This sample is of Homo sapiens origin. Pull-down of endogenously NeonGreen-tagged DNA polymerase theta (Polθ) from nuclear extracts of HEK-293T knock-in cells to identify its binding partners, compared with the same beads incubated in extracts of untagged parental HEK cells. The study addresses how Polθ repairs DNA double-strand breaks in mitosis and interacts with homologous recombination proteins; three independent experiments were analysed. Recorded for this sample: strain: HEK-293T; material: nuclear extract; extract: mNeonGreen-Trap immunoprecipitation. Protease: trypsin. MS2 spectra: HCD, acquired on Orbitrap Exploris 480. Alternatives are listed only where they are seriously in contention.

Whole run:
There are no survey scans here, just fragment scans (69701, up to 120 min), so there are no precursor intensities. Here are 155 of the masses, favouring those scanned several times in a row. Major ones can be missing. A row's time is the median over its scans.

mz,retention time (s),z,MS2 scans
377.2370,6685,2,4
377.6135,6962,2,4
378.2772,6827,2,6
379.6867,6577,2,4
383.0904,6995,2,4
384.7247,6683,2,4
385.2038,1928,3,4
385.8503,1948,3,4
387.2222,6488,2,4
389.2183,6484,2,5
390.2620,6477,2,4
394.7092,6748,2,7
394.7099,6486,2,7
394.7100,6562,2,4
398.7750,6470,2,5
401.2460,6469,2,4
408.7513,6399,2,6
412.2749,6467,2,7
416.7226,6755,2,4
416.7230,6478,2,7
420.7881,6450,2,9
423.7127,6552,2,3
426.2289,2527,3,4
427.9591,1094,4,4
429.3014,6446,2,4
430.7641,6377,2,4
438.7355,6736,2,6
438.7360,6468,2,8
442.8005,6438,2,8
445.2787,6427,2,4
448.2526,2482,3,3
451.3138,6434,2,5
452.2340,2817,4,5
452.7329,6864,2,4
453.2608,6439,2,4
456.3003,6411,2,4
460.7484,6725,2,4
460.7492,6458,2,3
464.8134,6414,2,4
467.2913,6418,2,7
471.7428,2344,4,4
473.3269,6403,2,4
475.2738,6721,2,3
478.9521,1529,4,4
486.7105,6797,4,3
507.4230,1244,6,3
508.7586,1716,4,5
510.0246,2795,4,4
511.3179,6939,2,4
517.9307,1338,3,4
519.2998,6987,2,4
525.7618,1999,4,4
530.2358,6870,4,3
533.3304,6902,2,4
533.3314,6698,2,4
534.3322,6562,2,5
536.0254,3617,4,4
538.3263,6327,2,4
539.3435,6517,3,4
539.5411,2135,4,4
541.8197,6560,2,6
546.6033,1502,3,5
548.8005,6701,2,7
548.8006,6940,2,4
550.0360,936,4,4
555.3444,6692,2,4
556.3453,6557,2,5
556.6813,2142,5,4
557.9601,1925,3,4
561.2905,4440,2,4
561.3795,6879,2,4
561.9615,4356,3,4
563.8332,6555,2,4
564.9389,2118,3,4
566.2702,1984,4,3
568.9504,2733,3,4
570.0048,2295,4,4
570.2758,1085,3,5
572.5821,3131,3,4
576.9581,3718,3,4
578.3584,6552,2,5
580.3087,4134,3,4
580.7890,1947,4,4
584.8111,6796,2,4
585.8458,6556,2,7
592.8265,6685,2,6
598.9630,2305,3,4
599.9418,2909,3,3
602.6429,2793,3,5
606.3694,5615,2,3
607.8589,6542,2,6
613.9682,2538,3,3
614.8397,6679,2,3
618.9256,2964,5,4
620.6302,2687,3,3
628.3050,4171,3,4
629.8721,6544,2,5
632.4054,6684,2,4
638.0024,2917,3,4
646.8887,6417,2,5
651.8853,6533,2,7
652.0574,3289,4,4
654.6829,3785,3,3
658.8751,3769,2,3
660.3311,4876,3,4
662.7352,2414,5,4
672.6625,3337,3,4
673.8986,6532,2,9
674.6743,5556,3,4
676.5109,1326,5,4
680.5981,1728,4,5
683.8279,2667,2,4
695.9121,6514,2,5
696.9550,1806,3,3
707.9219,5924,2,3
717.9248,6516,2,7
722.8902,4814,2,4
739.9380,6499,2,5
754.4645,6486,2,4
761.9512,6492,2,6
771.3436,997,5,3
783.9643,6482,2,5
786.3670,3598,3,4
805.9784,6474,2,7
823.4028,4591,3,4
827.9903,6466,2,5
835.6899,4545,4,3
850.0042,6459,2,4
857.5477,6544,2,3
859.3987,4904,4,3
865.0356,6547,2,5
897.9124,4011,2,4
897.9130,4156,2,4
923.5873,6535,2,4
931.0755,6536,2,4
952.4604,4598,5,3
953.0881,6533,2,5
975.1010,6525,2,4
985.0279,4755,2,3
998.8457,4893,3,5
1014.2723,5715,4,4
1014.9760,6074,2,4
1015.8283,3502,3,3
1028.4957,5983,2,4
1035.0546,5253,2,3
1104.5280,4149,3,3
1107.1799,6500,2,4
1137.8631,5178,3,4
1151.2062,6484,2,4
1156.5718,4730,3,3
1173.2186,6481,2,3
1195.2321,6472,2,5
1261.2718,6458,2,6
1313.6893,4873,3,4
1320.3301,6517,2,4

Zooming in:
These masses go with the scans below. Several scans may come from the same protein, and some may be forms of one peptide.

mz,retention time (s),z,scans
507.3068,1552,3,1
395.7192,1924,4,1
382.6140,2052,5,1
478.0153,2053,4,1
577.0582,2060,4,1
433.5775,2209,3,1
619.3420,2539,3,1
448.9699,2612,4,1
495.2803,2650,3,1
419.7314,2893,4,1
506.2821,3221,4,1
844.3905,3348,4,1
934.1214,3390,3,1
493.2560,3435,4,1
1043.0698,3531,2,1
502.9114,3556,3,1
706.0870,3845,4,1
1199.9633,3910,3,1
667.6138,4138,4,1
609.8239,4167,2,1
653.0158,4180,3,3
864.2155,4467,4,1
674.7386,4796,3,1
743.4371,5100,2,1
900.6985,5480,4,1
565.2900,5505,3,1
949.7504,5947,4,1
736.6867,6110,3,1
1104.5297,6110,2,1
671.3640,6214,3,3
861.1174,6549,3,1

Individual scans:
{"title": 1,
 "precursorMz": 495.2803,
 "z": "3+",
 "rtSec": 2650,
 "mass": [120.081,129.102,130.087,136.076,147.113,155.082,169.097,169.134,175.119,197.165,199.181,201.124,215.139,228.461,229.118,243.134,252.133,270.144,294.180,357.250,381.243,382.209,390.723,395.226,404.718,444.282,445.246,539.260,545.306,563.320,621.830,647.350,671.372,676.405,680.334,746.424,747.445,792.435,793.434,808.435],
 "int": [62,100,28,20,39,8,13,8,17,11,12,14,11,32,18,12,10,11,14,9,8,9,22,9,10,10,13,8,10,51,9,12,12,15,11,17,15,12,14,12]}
Identified fragments: 147.113 y1; 294.180 y2; 395.226 y3; 563.320 y5; 676.405 y6; 621.830 y11++; 671.372 b6; 808.435 b7; 404.718 b7++; 545.306 b10++; 129.102 y1-H2O; 130.087 y1-NH3; 169.134 b3-H2O++; 252.133 internal PAT-H2O; 270.144 internal PAT; 120.081 imm(F)
Hits: {"KLLDNSHLPATFK": "99%"}

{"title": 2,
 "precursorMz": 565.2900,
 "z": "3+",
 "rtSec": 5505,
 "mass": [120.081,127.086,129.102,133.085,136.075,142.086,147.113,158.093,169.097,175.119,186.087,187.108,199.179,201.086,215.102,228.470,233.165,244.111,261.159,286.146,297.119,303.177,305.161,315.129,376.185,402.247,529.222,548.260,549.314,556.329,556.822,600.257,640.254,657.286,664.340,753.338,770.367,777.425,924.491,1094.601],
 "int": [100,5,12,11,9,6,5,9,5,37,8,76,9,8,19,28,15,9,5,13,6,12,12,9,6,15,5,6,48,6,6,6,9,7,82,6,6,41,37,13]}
Identified fragments: 175.119 y1; 303.177 y2; 402.247 y3; 549.314 y4; 664.340 y5; 777.425 y6; 924.491 y7; 1094.601 y9; 215.102 b2; 529.222 b5; 600.257 b6; 657.286 b7; 770.367 b8; 158.093 y1-NH3; 640.254 b7-NH3; 753.338 b8-NH3; 187.108 a2; 186.087 internal NA; 201.086 internal AE; 233.165 internal LF-CO; 261.159 internal LF; 297.119 internal AEN-H2O; 315.129 internal AEN; 376.185 internal FID; 120.081 imm(F)
Hits: {"DVAENAGLFIDFVQR": "99%"}

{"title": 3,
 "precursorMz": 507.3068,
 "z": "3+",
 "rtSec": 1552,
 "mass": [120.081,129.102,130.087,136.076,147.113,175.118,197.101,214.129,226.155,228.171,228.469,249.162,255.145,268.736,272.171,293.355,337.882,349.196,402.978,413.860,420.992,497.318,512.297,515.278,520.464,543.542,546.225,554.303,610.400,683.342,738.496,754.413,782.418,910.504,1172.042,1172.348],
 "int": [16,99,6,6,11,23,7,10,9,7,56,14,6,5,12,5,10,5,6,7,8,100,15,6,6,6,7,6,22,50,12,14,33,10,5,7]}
Identified fragments: 175.118 y1; 272.171 y2; 497.318 y4; 249.162 y4++; 610.400 y5; 738.496 y6; 214.129 b2; 554.303 b6; 683.342 b7; 782.418 b8; 910.504 b9; 512.297 b10++; 255.145 y2-NH3; 197.101 b2-NH3; 754.413 a8; 226.155 internal PK; 228.171 internal VK
Hits: {"GRPAATEVKIPKPR": "99%"}

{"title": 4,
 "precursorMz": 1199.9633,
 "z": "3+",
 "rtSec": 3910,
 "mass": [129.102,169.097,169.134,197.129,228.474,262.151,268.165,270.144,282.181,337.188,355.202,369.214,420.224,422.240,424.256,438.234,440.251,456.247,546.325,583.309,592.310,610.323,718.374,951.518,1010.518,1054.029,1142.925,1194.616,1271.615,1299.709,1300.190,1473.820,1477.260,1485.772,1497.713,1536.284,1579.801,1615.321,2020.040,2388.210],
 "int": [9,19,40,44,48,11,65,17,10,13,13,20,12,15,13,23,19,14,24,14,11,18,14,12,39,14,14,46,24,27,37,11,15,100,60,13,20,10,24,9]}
Identified fragments: 546.325 y5; 718.374 y7; 1271.615 y12; 1497.713 y14; 2020.040 y19; 1010.518 y19++; 1054.029 y20++; 2388.210 y23; 1194.616 y23++; 1299.709 y25++; 1485.772 y29++; 1536.284 y30++; 1579.801 y31++; 1615.321 y32++; 270.144 b3; 369.214 b4; 440.251 b5; 129.102 y1-H2O; 1477.260 y29-NH3++; 422.240 b5-H2O; 610.323 b7-H2O; 1473.820 b16-H2O; 169.097 internal AP; 169.134 internal PV-CO; 197.129 internal PV; 268.165 internal APV; 282.181 internal IPA; 424.256 internal PPTK; 456.247 internal PVAST; 583.309 internal PSSTPI
Hits: {"TAPVASTPSSTPIPALSPPTKVPEPNENVGDAVQTK": "90%"}

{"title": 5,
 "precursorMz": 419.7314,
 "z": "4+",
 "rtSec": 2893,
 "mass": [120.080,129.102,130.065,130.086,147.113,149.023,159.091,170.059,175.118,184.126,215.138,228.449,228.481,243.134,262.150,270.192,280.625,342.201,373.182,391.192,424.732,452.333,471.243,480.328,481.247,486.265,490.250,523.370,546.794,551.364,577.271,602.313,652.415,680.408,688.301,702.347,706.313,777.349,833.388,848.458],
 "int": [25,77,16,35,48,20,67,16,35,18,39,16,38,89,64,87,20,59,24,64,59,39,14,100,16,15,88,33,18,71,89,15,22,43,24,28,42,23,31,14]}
Identified fragments: 147.113 y1; 848.458 y8; 424.732 y8++; 490.250 y9++; 546.794 y10++; 243.134 b2; 342.201 b3; 129.102 y1-H2O; 130.086 y1-NH3; 481.247 y9-H2O++; 602.313 y11-H2O++; 215.138 a2; 373.182 internal TDR; 471.243 internal EVIE
Hits: {"IEVIEIMTDRGSGKK": "90%"}

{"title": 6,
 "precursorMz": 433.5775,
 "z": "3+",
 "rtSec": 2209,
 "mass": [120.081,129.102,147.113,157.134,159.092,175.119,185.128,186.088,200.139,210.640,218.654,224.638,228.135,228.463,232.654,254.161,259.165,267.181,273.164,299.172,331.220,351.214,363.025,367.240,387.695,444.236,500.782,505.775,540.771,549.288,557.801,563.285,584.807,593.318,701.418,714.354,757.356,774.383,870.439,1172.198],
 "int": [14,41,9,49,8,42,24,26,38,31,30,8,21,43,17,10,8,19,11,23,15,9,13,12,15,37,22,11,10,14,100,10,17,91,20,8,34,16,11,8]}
Identified fragments: 175.119 y1; 331.220 y2; 774.383 y6; 387.695 y6++; 444.236 y7++; 500.782 y8++; 557.801 y9++; 593.318 y10++; 185.128 b2; 299.172 b3; 757.356 y6-NH3; 870.439 y7-NH3; 549.288 y9-NH3++; 584.807 y10-NH3++; 157.134 a2; 186.088 internal AN; 200.139 internal NL-CO; 228.135 internal NL
Hits: {"LANLINAEERR": "99%"}

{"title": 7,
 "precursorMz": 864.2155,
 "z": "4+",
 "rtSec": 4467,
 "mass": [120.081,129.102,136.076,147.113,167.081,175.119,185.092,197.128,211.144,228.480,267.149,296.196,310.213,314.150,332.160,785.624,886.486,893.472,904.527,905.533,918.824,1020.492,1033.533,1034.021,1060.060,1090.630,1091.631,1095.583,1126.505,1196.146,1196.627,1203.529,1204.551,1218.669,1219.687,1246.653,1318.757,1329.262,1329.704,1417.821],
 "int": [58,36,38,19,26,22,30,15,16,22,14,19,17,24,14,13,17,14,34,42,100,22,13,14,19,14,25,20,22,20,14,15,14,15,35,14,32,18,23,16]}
Identified fragments: 147.113 y1; 893.472 y17++; 1060.060 y20++; 1095.583 y21++; 886.486 y26+++; 918.824 y27+++; 129.102 y1-H2O; 314.150 internal PSF-H2O; 332.160 internal PSF; 120.081 imm(F)
Hits: {"LAPSFPSPPAVSIASFVTVKRPGVTGENSNEVAK": "60%"}

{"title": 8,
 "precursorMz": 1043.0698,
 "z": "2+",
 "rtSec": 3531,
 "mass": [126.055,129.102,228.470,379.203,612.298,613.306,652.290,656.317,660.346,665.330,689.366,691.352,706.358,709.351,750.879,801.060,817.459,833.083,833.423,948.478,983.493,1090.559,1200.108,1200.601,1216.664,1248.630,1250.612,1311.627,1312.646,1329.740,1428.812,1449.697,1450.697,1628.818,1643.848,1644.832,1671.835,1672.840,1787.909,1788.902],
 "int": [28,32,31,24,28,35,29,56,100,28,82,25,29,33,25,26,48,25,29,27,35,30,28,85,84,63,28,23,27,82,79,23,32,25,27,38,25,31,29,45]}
Identified fragments: 1216.664 y11; 1329.740 y12; 1428.812 y13; 129.102 a2
Hits: {"GVAENSVVISNGDINLSLRK": "60%"}

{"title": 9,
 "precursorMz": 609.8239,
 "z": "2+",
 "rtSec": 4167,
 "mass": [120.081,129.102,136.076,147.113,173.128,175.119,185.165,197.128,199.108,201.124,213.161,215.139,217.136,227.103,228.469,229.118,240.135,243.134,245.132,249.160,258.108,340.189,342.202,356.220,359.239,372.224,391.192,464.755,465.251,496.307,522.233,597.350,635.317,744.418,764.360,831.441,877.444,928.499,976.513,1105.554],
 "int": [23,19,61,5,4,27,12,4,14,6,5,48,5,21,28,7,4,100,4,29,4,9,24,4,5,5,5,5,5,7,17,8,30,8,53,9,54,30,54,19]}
Against scan 5, the neutral mass is about 457.26 Da lighter. Recurring here: scan 5's b2 and b3. Shifted by that mass: scan 5's y8 to 391.192 (y3 here).
Identified fragments: 175.119 y1; 391.192 y3; 522.233 y4; 635.317 y5; 764.360 y6; 877.444 y7; 976.513 y8; 1105.554 y9; 243.134 b2; 342.202 b3; 215.139 a2; 185.165 internal VI-CO; 201.124 internal EV-CO; 213.161 internal VI; 217.136 internal IM-CO; 229.118 internal EV; 245.132 internal IM; 356.220 internal IEI
Hits: {"IEVIEIMTDR": "99%"}
Another precursor seems to contribute: YLPELMAEKDSLDPSFTHALR, 4+, precursor 609.06. Ions: 359.239 y3; 597.350 y5; 744.418 y6; 831.441 y7; 928.499 y8

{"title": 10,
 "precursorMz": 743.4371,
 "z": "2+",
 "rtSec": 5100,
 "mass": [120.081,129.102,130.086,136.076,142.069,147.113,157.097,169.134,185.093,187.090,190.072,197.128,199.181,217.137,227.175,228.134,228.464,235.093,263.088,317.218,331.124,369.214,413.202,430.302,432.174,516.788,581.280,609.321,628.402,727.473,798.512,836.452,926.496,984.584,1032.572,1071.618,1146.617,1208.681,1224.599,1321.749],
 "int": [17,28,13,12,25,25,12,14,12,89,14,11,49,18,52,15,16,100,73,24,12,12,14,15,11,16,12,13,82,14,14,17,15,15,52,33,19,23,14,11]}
Identified fragments: 147.113 y1; 609.321 y5; 836.452 y7; 1032.572 y9; 516.788 y9++; 1146.617 y10; 227.175 b2; 129.102 y1-H2O; 130.086 y1-NH3; 1321.749 b12-H2O; 199.181 a2; 120.081 imm(F)
Hits: {"ILLNPVQVFDVTK": "99%"}

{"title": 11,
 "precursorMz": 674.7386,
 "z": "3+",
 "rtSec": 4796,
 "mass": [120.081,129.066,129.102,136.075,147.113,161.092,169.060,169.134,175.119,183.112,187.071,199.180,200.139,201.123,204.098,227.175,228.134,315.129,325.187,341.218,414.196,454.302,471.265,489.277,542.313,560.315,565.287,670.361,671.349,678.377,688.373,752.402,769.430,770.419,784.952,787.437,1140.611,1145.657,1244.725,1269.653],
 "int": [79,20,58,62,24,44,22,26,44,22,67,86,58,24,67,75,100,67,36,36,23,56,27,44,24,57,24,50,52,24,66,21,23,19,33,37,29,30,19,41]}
Against scan 10, this peptide measures about 536.33 Da heavier. Recurring here: that scan's b2 and y1. Shifted by that mass: scan 10's y5 to 1145.657 (y10 here).
Identified fragments: 147.113 y1; 1145.657 y10; 1244.725 y11; 227.175 b2; 454.302 b4; 784.952 b14++; 129.102 y1-H2O; 678.377 y12-NH3++; 199.180 a2; 325.187 internal LNP; 341.218 internal LLN; 120.081 imm(F)
Hits: {"ILLNPVQVFDVTKTPPIK": "90%"}

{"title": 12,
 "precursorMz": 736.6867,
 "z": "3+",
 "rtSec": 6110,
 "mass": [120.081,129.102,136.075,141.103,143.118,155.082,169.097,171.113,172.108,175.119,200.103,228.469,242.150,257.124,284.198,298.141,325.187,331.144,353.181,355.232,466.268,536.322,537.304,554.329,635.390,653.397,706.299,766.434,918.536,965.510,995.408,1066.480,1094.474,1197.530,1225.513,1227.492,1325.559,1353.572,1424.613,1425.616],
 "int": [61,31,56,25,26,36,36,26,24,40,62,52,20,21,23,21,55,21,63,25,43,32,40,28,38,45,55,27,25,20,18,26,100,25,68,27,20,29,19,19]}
Identified fragments: no assignments
Hits: unidentified

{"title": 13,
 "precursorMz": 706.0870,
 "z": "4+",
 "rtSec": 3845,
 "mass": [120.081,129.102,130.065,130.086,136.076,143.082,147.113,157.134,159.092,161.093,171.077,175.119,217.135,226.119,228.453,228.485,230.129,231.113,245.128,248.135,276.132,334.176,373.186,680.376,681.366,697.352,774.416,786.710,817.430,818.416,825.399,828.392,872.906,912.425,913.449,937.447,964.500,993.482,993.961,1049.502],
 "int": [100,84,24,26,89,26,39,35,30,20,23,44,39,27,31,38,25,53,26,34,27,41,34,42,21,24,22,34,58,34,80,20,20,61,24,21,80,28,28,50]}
Identified fragments: 147.113 y1; 825.399 y7; 912.425 y8; 1049.502 y9; 872.906 y15++; 993.482 y17++; 786.710 y20+++; 276.132 b2; 129.102 y1-H2O; 130.086 y1-NH3; 828.392 b14-H2O++; 248.135 a2; 373.186 internal PFQ; 120.081 imm(F); 136.076 imm(Y)
Hits: {"QFSTPFQLQCHLENVHSPYESTTK": "90%"}
Another precursor seems to contribute: YGLIFHSTFIGR, 2+, precursor 705.88. Ions: 175.119 y1; 334.176 b3; 680.376 y6; 817.430 y7; 818.416 b7; 964.500 y8

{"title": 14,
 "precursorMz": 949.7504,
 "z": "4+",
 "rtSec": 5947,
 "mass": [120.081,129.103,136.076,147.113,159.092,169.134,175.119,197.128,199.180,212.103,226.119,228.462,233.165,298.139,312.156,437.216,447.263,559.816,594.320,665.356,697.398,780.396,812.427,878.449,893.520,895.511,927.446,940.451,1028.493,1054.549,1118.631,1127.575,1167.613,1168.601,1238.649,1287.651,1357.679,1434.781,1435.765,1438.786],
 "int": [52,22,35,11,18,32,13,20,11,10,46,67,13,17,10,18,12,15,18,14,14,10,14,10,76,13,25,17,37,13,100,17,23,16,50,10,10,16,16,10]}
Identified fragments: 175.119 y1; 697.398 y7; 893.520 y9; 447.263 y9++; 1118.631 y11; 559.816 y11++; 1435.765 y14; 1167.613 b11; 1238.649 b12; 1434.781 b14; 878.449 b17++; 233.165 a2; 169.134 internal PV-CO; 197.128 internal PV; 226.119 internal PQ; 120.081 imm(F); 136.076 imm(Y)
Hits: {"IFQLSEAHGALAPVYGTEVLDFCTLPQPVASPIGPR selected as M+2": "90%"}

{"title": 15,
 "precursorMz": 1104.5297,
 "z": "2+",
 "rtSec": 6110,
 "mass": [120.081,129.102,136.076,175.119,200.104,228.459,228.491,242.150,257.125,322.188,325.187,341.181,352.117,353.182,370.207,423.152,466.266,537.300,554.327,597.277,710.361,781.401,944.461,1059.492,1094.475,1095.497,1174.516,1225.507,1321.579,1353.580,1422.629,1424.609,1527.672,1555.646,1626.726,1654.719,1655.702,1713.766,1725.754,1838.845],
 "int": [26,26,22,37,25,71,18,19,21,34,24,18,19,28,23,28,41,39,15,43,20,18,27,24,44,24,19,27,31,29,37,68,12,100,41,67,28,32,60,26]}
Identified fragments: 175.119 y1; 1225.507 y11; 1353.580 y12; 1424.609 y13; 1555.646 y14; 1654.719 y15; 1725.754 y16; 1838.845 y17; 200.104 b2; 257.125 b3; 370.207 b4; 554.327 b6; 353.182 b4-NH3; 466.266 b5-NH3; 537.300 b6-NH3; 242.150 internal AGL; 136.076 imm(Y)
Hits: {"QAGLLAVMAQM(ox)GCYVPAE(-h2o)VCR": "40%", "QAGLLAVMAQMGCYVP(ox)AE(-h2o)VCR": "40%"}

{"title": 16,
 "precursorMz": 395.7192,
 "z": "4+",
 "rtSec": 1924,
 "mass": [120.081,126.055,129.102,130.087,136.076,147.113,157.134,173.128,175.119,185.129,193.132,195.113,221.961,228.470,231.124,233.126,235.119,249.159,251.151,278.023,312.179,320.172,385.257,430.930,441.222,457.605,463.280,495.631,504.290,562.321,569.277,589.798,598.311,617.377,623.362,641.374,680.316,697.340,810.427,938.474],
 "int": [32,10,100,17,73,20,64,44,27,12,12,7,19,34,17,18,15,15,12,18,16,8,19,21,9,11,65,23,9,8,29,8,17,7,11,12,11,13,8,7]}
Identified fragments: 175.119 y1; 312.179 y2; 441.222 y3; 569.277 y4; 697.340 y5; 810.427 y6; 938.474 y7; 598.311 y9++; 185.129 b2; 680.316 y5-NH3; 589.798 y9-NH3++; 157.134 a2
Hits: {"ALSIKEQLQQEHR": "99%"}

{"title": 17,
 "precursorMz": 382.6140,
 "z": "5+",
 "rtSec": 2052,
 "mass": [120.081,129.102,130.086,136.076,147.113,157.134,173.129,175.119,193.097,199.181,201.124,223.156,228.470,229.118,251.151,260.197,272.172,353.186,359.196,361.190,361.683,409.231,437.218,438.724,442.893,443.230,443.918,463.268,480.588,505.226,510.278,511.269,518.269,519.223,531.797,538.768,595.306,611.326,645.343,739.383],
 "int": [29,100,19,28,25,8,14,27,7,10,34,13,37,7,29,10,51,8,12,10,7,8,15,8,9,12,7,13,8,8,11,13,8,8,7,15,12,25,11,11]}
Identified fragments: 175.119 y1; 272.172 y2; 409.231 y3; 510.278 y4; 611.326 y5; 739.383 y6; 438.724 y7++; 538.768 y9++; 595.306 y10++; 442.893 y11+++; 480.588 y12+++; 361.190 y6-H2O++; 361.683 y6-NH3++; 443.230 y11+++ isotope
Hits: {"LKDILHLAEHQTTHPR": "99%"}

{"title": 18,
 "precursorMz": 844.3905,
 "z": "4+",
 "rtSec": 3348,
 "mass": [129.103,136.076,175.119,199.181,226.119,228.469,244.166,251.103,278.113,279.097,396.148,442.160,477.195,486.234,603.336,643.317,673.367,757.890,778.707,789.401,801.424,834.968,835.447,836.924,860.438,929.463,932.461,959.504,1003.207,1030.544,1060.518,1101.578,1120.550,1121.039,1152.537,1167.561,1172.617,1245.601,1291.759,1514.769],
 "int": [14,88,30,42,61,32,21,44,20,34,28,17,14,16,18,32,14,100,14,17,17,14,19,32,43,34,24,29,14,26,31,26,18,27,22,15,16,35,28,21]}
Identified fragments: 175.119 y1; 603.336 y4; 789.401 y6; 860.438 y7; 959.504 y8; 1030.544 y9; 1101.578 y10; 1172.617 y11; 1514.769 y15; 757.890 y15++; 836.924 y17++; 929.463 y20++; 1167.561 y24++; 778.707 y24+++; 279.097 b2; 442.160 b3; 251.103 a2; 226.119 internal PQ; 278.113 internal YN; 477.195 internal PSYE; 486.234 internal PQPY; 136.076 imm(Y)
Hits: {"DYYNPQPYPSYEGGAGTPSGTAAAVAADKYHR": "90%"}

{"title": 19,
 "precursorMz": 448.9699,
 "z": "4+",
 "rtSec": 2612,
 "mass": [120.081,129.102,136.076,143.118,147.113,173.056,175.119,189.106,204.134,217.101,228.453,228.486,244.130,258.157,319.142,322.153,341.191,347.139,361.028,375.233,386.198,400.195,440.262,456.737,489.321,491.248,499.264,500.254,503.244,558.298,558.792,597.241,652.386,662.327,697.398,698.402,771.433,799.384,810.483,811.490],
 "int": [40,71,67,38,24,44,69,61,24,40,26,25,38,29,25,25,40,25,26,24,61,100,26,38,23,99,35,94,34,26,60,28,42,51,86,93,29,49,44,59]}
Identified fragments: 175.119 y1; 322.153 y2; 499.264 b4; 662.327 b5; 799.384 b6; 400.195 b6++; 456.737 b7++; 500.254 b8++; 491.248 b12+++; 258.157 y2-CH4SO; 136.076 imm(Y)
Hits: {"NRLDYHISVQNMM(ox)R": "65%", "NRLDYHISVQNM(ox)MR": "30%"}

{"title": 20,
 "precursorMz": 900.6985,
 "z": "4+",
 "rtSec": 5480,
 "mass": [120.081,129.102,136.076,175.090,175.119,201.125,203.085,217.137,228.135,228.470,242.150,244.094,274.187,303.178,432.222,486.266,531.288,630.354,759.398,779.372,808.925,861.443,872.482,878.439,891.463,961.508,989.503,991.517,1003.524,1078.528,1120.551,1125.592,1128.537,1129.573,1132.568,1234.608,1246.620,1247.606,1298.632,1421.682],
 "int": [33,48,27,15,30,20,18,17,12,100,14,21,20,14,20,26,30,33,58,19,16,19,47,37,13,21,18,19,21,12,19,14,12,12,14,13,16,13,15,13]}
Identified fragments: 175.119 y1; 303.178 y2; 432.222 y3; 531.288 y4; 630.354 y5; 759.398 y6; 872.482 y7; 1003.524 y8; 1132.568 y9; 1246.620 y10; 203.085 b2; 1120.551 b19++; 1298.632 b22++; 175.090 a2
Hits: {"MAVEDHLKTEEELSEEKQILNEMLEVVEQR selected as M+1": "90%"}

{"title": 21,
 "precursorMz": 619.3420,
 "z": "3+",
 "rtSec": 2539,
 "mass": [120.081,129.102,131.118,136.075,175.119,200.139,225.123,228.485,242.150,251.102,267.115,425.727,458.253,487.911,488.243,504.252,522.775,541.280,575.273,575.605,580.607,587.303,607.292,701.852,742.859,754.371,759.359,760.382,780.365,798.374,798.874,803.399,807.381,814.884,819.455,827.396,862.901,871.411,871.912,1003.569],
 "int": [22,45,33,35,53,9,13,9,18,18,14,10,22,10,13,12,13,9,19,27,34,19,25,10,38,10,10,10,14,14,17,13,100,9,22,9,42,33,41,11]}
Identified fragments: 819.455 y8; 1003.569 y10; 754.371 b7; 129.102 y1-H2O; 458.253 y9-NH3++
Hits: {"KNPTPESVAIGELKGTSK": "60%"}

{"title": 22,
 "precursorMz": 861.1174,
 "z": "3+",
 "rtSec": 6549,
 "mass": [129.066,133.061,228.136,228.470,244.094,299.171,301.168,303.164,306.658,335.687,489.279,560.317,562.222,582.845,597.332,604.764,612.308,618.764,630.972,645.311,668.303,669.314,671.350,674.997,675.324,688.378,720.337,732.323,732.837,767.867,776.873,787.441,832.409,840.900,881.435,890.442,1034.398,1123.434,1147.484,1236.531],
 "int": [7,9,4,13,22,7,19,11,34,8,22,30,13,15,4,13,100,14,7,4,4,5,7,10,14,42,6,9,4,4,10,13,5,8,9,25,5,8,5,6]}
Identified fragments: no assignments
Hits: no confident match

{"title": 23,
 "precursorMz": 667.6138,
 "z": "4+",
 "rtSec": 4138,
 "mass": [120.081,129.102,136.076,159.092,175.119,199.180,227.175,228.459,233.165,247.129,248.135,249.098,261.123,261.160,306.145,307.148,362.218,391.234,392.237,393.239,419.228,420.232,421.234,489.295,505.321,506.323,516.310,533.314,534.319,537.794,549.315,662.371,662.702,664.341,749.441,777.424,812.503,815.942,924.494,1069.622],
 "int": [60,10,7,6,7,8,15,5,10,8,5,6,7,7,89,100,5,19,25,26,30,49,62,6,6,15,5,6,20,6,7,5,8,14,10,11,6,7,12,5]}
Compared with scan 2, the neutral mass is about 973.58 Da heavier. Recurring here: that scan's y1, y4, y5, y6 and y7.
Identified fragments: 175.119 y1; 549.315 y4; 664.341 y5; 777.424 y6; 924.494 y7; 749.441 b7; 815.942 b16++; 120.081 imm(F)
Hits: {"RAVAHTLPKDVAENAGLFIDFVQR": "90%"}

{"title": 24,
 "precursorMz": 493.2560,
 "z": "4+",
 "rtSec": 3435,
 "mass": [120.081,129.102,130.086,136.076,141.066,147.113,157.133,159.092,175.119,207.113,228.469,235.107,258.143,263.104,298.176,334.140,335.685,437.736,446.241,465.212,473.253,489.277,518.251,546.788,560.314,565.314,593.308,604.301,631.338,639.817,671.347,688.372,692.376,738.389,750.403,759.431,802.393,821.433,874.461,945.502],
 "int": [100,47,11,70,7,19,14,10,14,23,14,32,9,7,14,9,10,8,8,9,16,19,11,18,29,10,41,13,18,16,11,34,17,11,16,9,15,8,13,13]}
Identified fragments: 147.113 y1; 518.251 y4; 631.338 y5; 759.431 y6; 874.461 y7; 437.736 y7++; 945.502 y8; 473.253 y8++; 546.788 y9++; 604.301 y10++; 639.817 y11++; 446.241 b4; 593.308 b5; 692.376 b6; 129.102 y1-H2O; 130.086 y1-NH3; 258.143 y2-NH3; 565.314 a5; 235.107 internal DF-CO; 263.104 internal DF; 334.140 internal ADF; 465.212 internal YGPF; 120.081 imm(F); 136.076 imm(Y)
Hits: {"KYGPFVADFADKLNEQK": "99%"}

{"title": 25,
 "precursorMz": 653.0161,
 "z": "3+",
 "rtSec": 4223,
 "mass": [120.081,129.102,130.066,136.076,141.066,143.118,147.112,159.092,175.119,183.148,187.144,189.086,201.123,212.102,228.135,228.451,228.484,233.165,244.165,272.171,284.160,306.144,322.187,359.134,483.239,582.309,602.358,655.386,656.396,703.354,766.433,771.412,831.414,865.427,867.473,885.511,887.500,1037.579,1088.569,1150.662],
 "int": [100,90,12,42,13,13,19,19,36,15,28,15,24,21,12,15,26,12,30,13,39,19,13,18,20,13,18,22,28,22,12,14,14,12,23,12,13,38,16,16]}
Identified fragments: 175.119 y1; 602.358 y5; 887.500 y8; 1088.569 y10; 228.135 b3; 129.102 a2
Hits: {"GVAENSVVISNGDINLSLR": "90%"}

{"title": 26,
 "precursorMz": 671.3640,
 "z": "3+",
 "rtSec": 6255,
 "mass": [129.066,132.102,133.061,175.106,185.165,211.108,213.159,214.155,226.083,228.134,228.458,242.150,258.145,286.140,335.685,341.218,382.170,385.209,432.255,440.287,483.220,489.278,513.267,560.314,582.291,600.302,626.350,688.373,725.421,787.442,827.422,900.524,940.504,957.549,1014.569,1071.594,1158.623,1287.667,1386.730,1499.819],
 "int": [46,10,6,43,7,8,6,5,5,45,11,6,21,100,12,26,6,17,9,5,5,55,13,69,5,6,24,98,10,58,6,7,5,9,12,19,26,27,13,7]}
Identified fragments: no assignments
Hits: no confident match

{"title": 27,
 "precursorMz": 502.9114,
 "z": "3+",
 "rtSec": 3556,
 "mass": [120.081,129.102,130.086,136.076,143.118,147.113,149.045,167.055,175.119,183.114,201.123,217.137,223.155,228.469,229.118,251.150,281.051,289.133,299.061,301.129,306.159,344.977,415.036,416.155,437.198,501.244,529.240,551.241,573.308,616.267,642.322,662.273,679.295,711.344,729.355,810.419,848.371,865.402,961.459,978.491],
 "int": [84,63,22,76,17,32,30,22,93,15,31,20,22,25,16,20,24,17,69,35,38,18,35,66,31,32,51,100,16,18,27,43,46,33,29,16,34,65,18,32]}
Identified fragments: 175.119 y1; 306.159 y2; 437.198 y3; 551.241 y4; 679.295 y5; 865.402 y7; 978.491 y8; 229.118 b2; 529.240 b4; 642.322 b5; 729.355 b6; 289.133 y2-NH3; 662.273 y5-NH3; 848.371 y7-NH3; 961.459 y8-NH3; 711.344 b6-H2O; 810.419 b7-H2O; 201.123 a2; 501.244 a4; 223.155 internal HI-CO; 251.150 internal HI; 301.129 internal YH; 416.155 internal DYH; 136.076 imm(Y)
Hits: {"LDYHISVQNMMR": "99%"}

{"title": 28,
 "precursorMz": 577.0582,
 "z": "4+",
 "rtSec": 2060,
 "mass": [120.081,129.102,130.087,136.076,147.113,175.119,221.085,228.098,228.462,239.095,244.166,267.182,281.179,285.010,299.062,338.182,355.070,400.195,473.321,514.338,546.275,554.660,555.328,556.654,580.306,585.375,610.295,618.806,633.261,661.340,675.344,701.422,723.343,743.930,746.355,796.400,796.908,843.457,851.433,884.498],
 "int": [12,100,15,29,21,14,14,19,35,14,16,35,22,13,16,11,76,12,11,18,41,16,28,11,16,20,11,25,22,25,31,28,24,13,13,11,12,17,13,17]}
Identified fragments: 147.113 y1; 244.166 y2; 514.338 y5; 585.375 y6; 843.457 y8; 400.195 b4; 723.343 b7; 851.433 b8; 618.806 b12++; 675.344 b13++; 129.102 y1-H2O; 130.087 y1-NH3; 610.295 b12-NH3++
Hits: {"GEGRPPEKPSSNLLEEAAAKPK": "99%"}

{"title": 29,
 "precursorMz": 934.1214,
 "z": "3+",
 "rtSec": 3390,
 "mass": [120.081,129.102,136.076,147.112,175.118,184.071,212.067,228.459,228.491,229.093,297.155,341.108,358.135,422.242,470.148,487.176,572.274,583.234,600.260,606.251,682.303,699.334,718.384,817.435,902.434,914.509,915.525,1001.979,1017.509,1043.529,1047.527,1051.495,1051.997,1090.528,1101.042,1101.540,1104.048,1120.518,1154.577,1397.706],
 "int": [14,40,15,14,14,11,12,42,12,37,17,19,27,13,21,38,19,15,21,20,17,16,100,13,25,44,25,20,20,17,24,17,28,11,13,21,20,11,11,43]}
Identified fragments: 147.112 y1; 422.242 y3; 718.384 y6; 914.509 y8; 1397.706 y12; 1001.979 y18++; 1051.495 y19++; 1101.042 y20++; 229.093 b2; 358.135 b3; 487.176 b4; 600.260 b5; 699.334 b6; 1090.528 b20++; 129.102 y1-H2O; 1154.577 y10-NH3; 212.067 b2-NH3; 341.108 b3-NH3; 470.148 b4-NH3; 583.234 b5-NH3; 682.303 b6-NH3; 297.155 internal PAQ; 120.081 imm(F); 1051.997 y19++ isotope; 1101.540 y20++ isotope
Hits: {"NNEELVVSASCKEPEQEPVPAQFQK": "99%"}

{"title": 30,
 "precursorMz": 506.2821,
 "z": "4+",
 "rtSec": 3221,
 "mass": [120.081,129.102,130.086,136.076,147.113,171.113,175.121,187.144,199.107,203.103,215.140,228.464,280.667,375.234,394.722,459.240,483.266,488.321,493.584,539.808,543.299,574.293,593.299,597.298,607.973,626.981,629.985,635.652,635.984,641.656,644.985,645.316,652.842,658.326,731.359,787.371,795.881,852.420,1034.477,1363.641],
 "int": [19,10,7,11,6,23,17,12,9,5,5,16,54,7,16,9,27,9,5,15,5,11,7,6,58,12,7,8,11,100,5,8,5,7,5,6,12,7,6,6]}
Identified fragments: 175.121 y1; 375.234 y3; 488.321 y4; 483.266 b8++; 539.808 b9++
Hits: {"RRQQPGIELPETELSLR": "90%"}

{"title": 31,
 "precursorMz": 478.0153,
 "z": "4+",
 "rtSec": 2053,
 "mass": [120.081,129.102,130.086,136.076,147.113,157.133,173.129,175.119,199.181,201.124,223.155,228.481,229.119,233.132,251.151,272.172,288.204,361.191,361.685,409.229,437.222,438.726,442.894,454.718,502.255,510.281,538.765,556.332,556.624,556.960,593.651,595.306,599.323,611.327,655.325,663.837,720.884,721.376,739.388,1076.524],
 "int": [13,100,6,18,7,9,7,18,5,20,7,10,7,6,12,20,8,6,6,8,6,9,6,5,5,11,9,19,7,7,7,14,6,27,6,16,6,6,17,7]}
Same neutral mass as scan 17, in a different charge state and at about the same time. Recurring here: scan 17's y3, y4, y5, y6, y7++, y9++, y10++ and y11+++.
Identified fragments: 175.119 y1; 272.172 y2; 409.229 y3; 510.281 y4; 611.327 y5; 739.388 y6; 438.726 y7++; 1076.524 y9; 538.765 y9++; 595.306 y10++; 663.837 y11++; 442.894 y11+++; 556.624 y14+++; 599.323 y15+++; 721.376 y6-H2O; 361.191 y6-H2O++; 361.685 y6-NH3++; 655.325 y11-NH3++; 201.124 internal DI-CO; 223.155 internal LH-CO; 229.119 internal DI; 251.151 internal LH; 556.960 y14+++ isotope
Hits: {"LKDILHLAEHQTTHPR": "99%"}

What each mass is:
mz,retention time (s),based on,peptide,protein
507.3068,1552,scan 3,GRPAATEVKIPKPR,PSIP1
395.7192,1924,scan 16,ALSIKEQLQQEHR,MXD4
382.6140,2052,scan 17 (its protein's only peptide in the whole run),LKDILHLAEHQTTHPR,ZNF792 (rests on one peptide)
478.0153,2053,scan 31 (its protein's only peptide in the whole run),LKDILHLAEHQTTHPR,ZNF792 (rests on one peptide)
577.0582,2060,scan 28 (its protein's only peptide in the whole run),GEGRPPEKPSSNLLEEAAAKPK,MICAL3 (rests on one peptide)
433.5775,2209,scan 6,LANLINAEERR,MSH6
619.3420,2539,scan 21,KNPTPESVAIGELKGTSK (uncertain),"ARHGAP19, if the peptide is right"
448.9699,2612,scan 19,NRLDYHISVQNMM(ox)R (site uncertain),ATP5PB
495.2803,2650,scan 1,KLLDNSHLPATFK,RAI1
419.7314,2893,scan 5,IEVIEIMTDRGSGKK,HNRNPA1 (or a close relative)
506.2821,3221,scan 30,RRQQPGIELPETELSLR,ZNF512
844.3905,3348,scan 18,DYYNPQPYPSYEGGAGTPSGTAAAVAADKYHR,RAI1
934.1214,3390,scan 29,NNEELVVSASCKEPEQEPVPAQFQK,ZNF512
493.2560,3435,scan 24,KYGPFVADFADKLNEQK,ATP5PB
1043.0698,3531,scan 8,GVAENSVVISNGDINLSLRK (uncertain),"COIL, if the peptide is right"
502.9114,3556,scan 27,LDYHISVQNMMR,ATP5PB
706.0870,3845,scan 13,QFSTPFQLQCHLENVHSPYESTTK,POGZ
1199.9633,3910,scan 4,TAPVASTPSSTPIPALSPPTKVPEPNENVGDAVQTK,POGZ
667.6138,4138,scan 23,RAVAHTLPKDVAENAGLFIDFVQR,POGZ
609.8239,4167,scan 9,IEVIEIMTDR,HNRNPA1 (or a close relative)
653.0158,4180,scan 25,GVAENSVVISNGDINLSLR,COIL
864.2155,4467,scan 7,LAPSFPSPPAVSIASFVTVKRPGVTGENSNEVAK (uncertain),"POGZ, if the peptide is right"
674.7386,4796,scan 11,ILLNPVQVFDVTKTPPIK,DGKE
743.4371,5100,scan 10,ILLNPVQVFDVTK,DGKE
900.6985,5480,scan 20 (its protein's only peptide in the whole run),MAVEDHLKTEEELSEEKQILNEMLEVVEQR selected as M+1,MICAL3 (rests on one peptide)
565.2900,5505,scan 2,DVAENAGLFIDFVQR,POGZ
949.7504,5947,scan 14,IFQLSEAHGALAPVYGTEVLDFCTLPQPVASPIGPR selected as M+2,SRCAP
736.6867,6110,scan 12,unknown,-
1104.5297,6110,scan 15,QAGLLAVMAQM(ox)GCYVPAE(-h2o)VCR (site uncertain),MSH6
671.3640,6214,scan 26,unknown,-
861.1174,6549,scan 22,unknown,-

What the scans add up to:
- Scans 1 and 18: 2 peptides of Retinoic acid-induced protein 1 (RAI1, Q7Z5J4). These scans cover residues 49-80 and 1176-1188 of its 1906 residues.
- Scans 2, 4, 13 and 23: 4 peptides of Pogo transposable element with ZNF domain (POGZ, Q7Z3K3). These scans cover residues 429-464, 538-561 and 1087-1110 of its 1410 residues. Scan 7 may belong here too.
- Scans 5 and 9: 2 peptides of Heterogeneous nuclear ribonucleoprotein A1 (HNRNPA1, P09651). These scans cover residues 131-145 of its 372 residues. Each could also come from a close relative.
- Scans 6 and 15: 2 peptides of DNA mismatch repair protein Msh6 (MSH6, P52701). These scans cover residues 1015-1025 and 1146-1166 of its 1360 residues.
- Scans 10 and 11: 2 peptides of Diacylglycerol kinase epsilon (DGKE, P52429). These scans cover residues 242-259 of its 567 residues.
- Scans 19, 24 and 27: 3 peptides of ATP synthase peripheral stalk subunit b, mitochondrial (ATP5PB, P24539). These scans cover residues 115-131 and 195-208 of its 256 residues.
- Scans 20 and 28: 2 peptides of [F-actin]-monooxygenase MICAL3 (MICAL3, Q7RTP6). These scans cover residues 1716-1737 and 1938-1967 of its 2002 residues.
- Scans 29 and 30: 2 peptides of Zinc finger protein 512 (ZNF512, Q96ME7). These scans cover residues 506-522 and 530-554 of its 567 residues.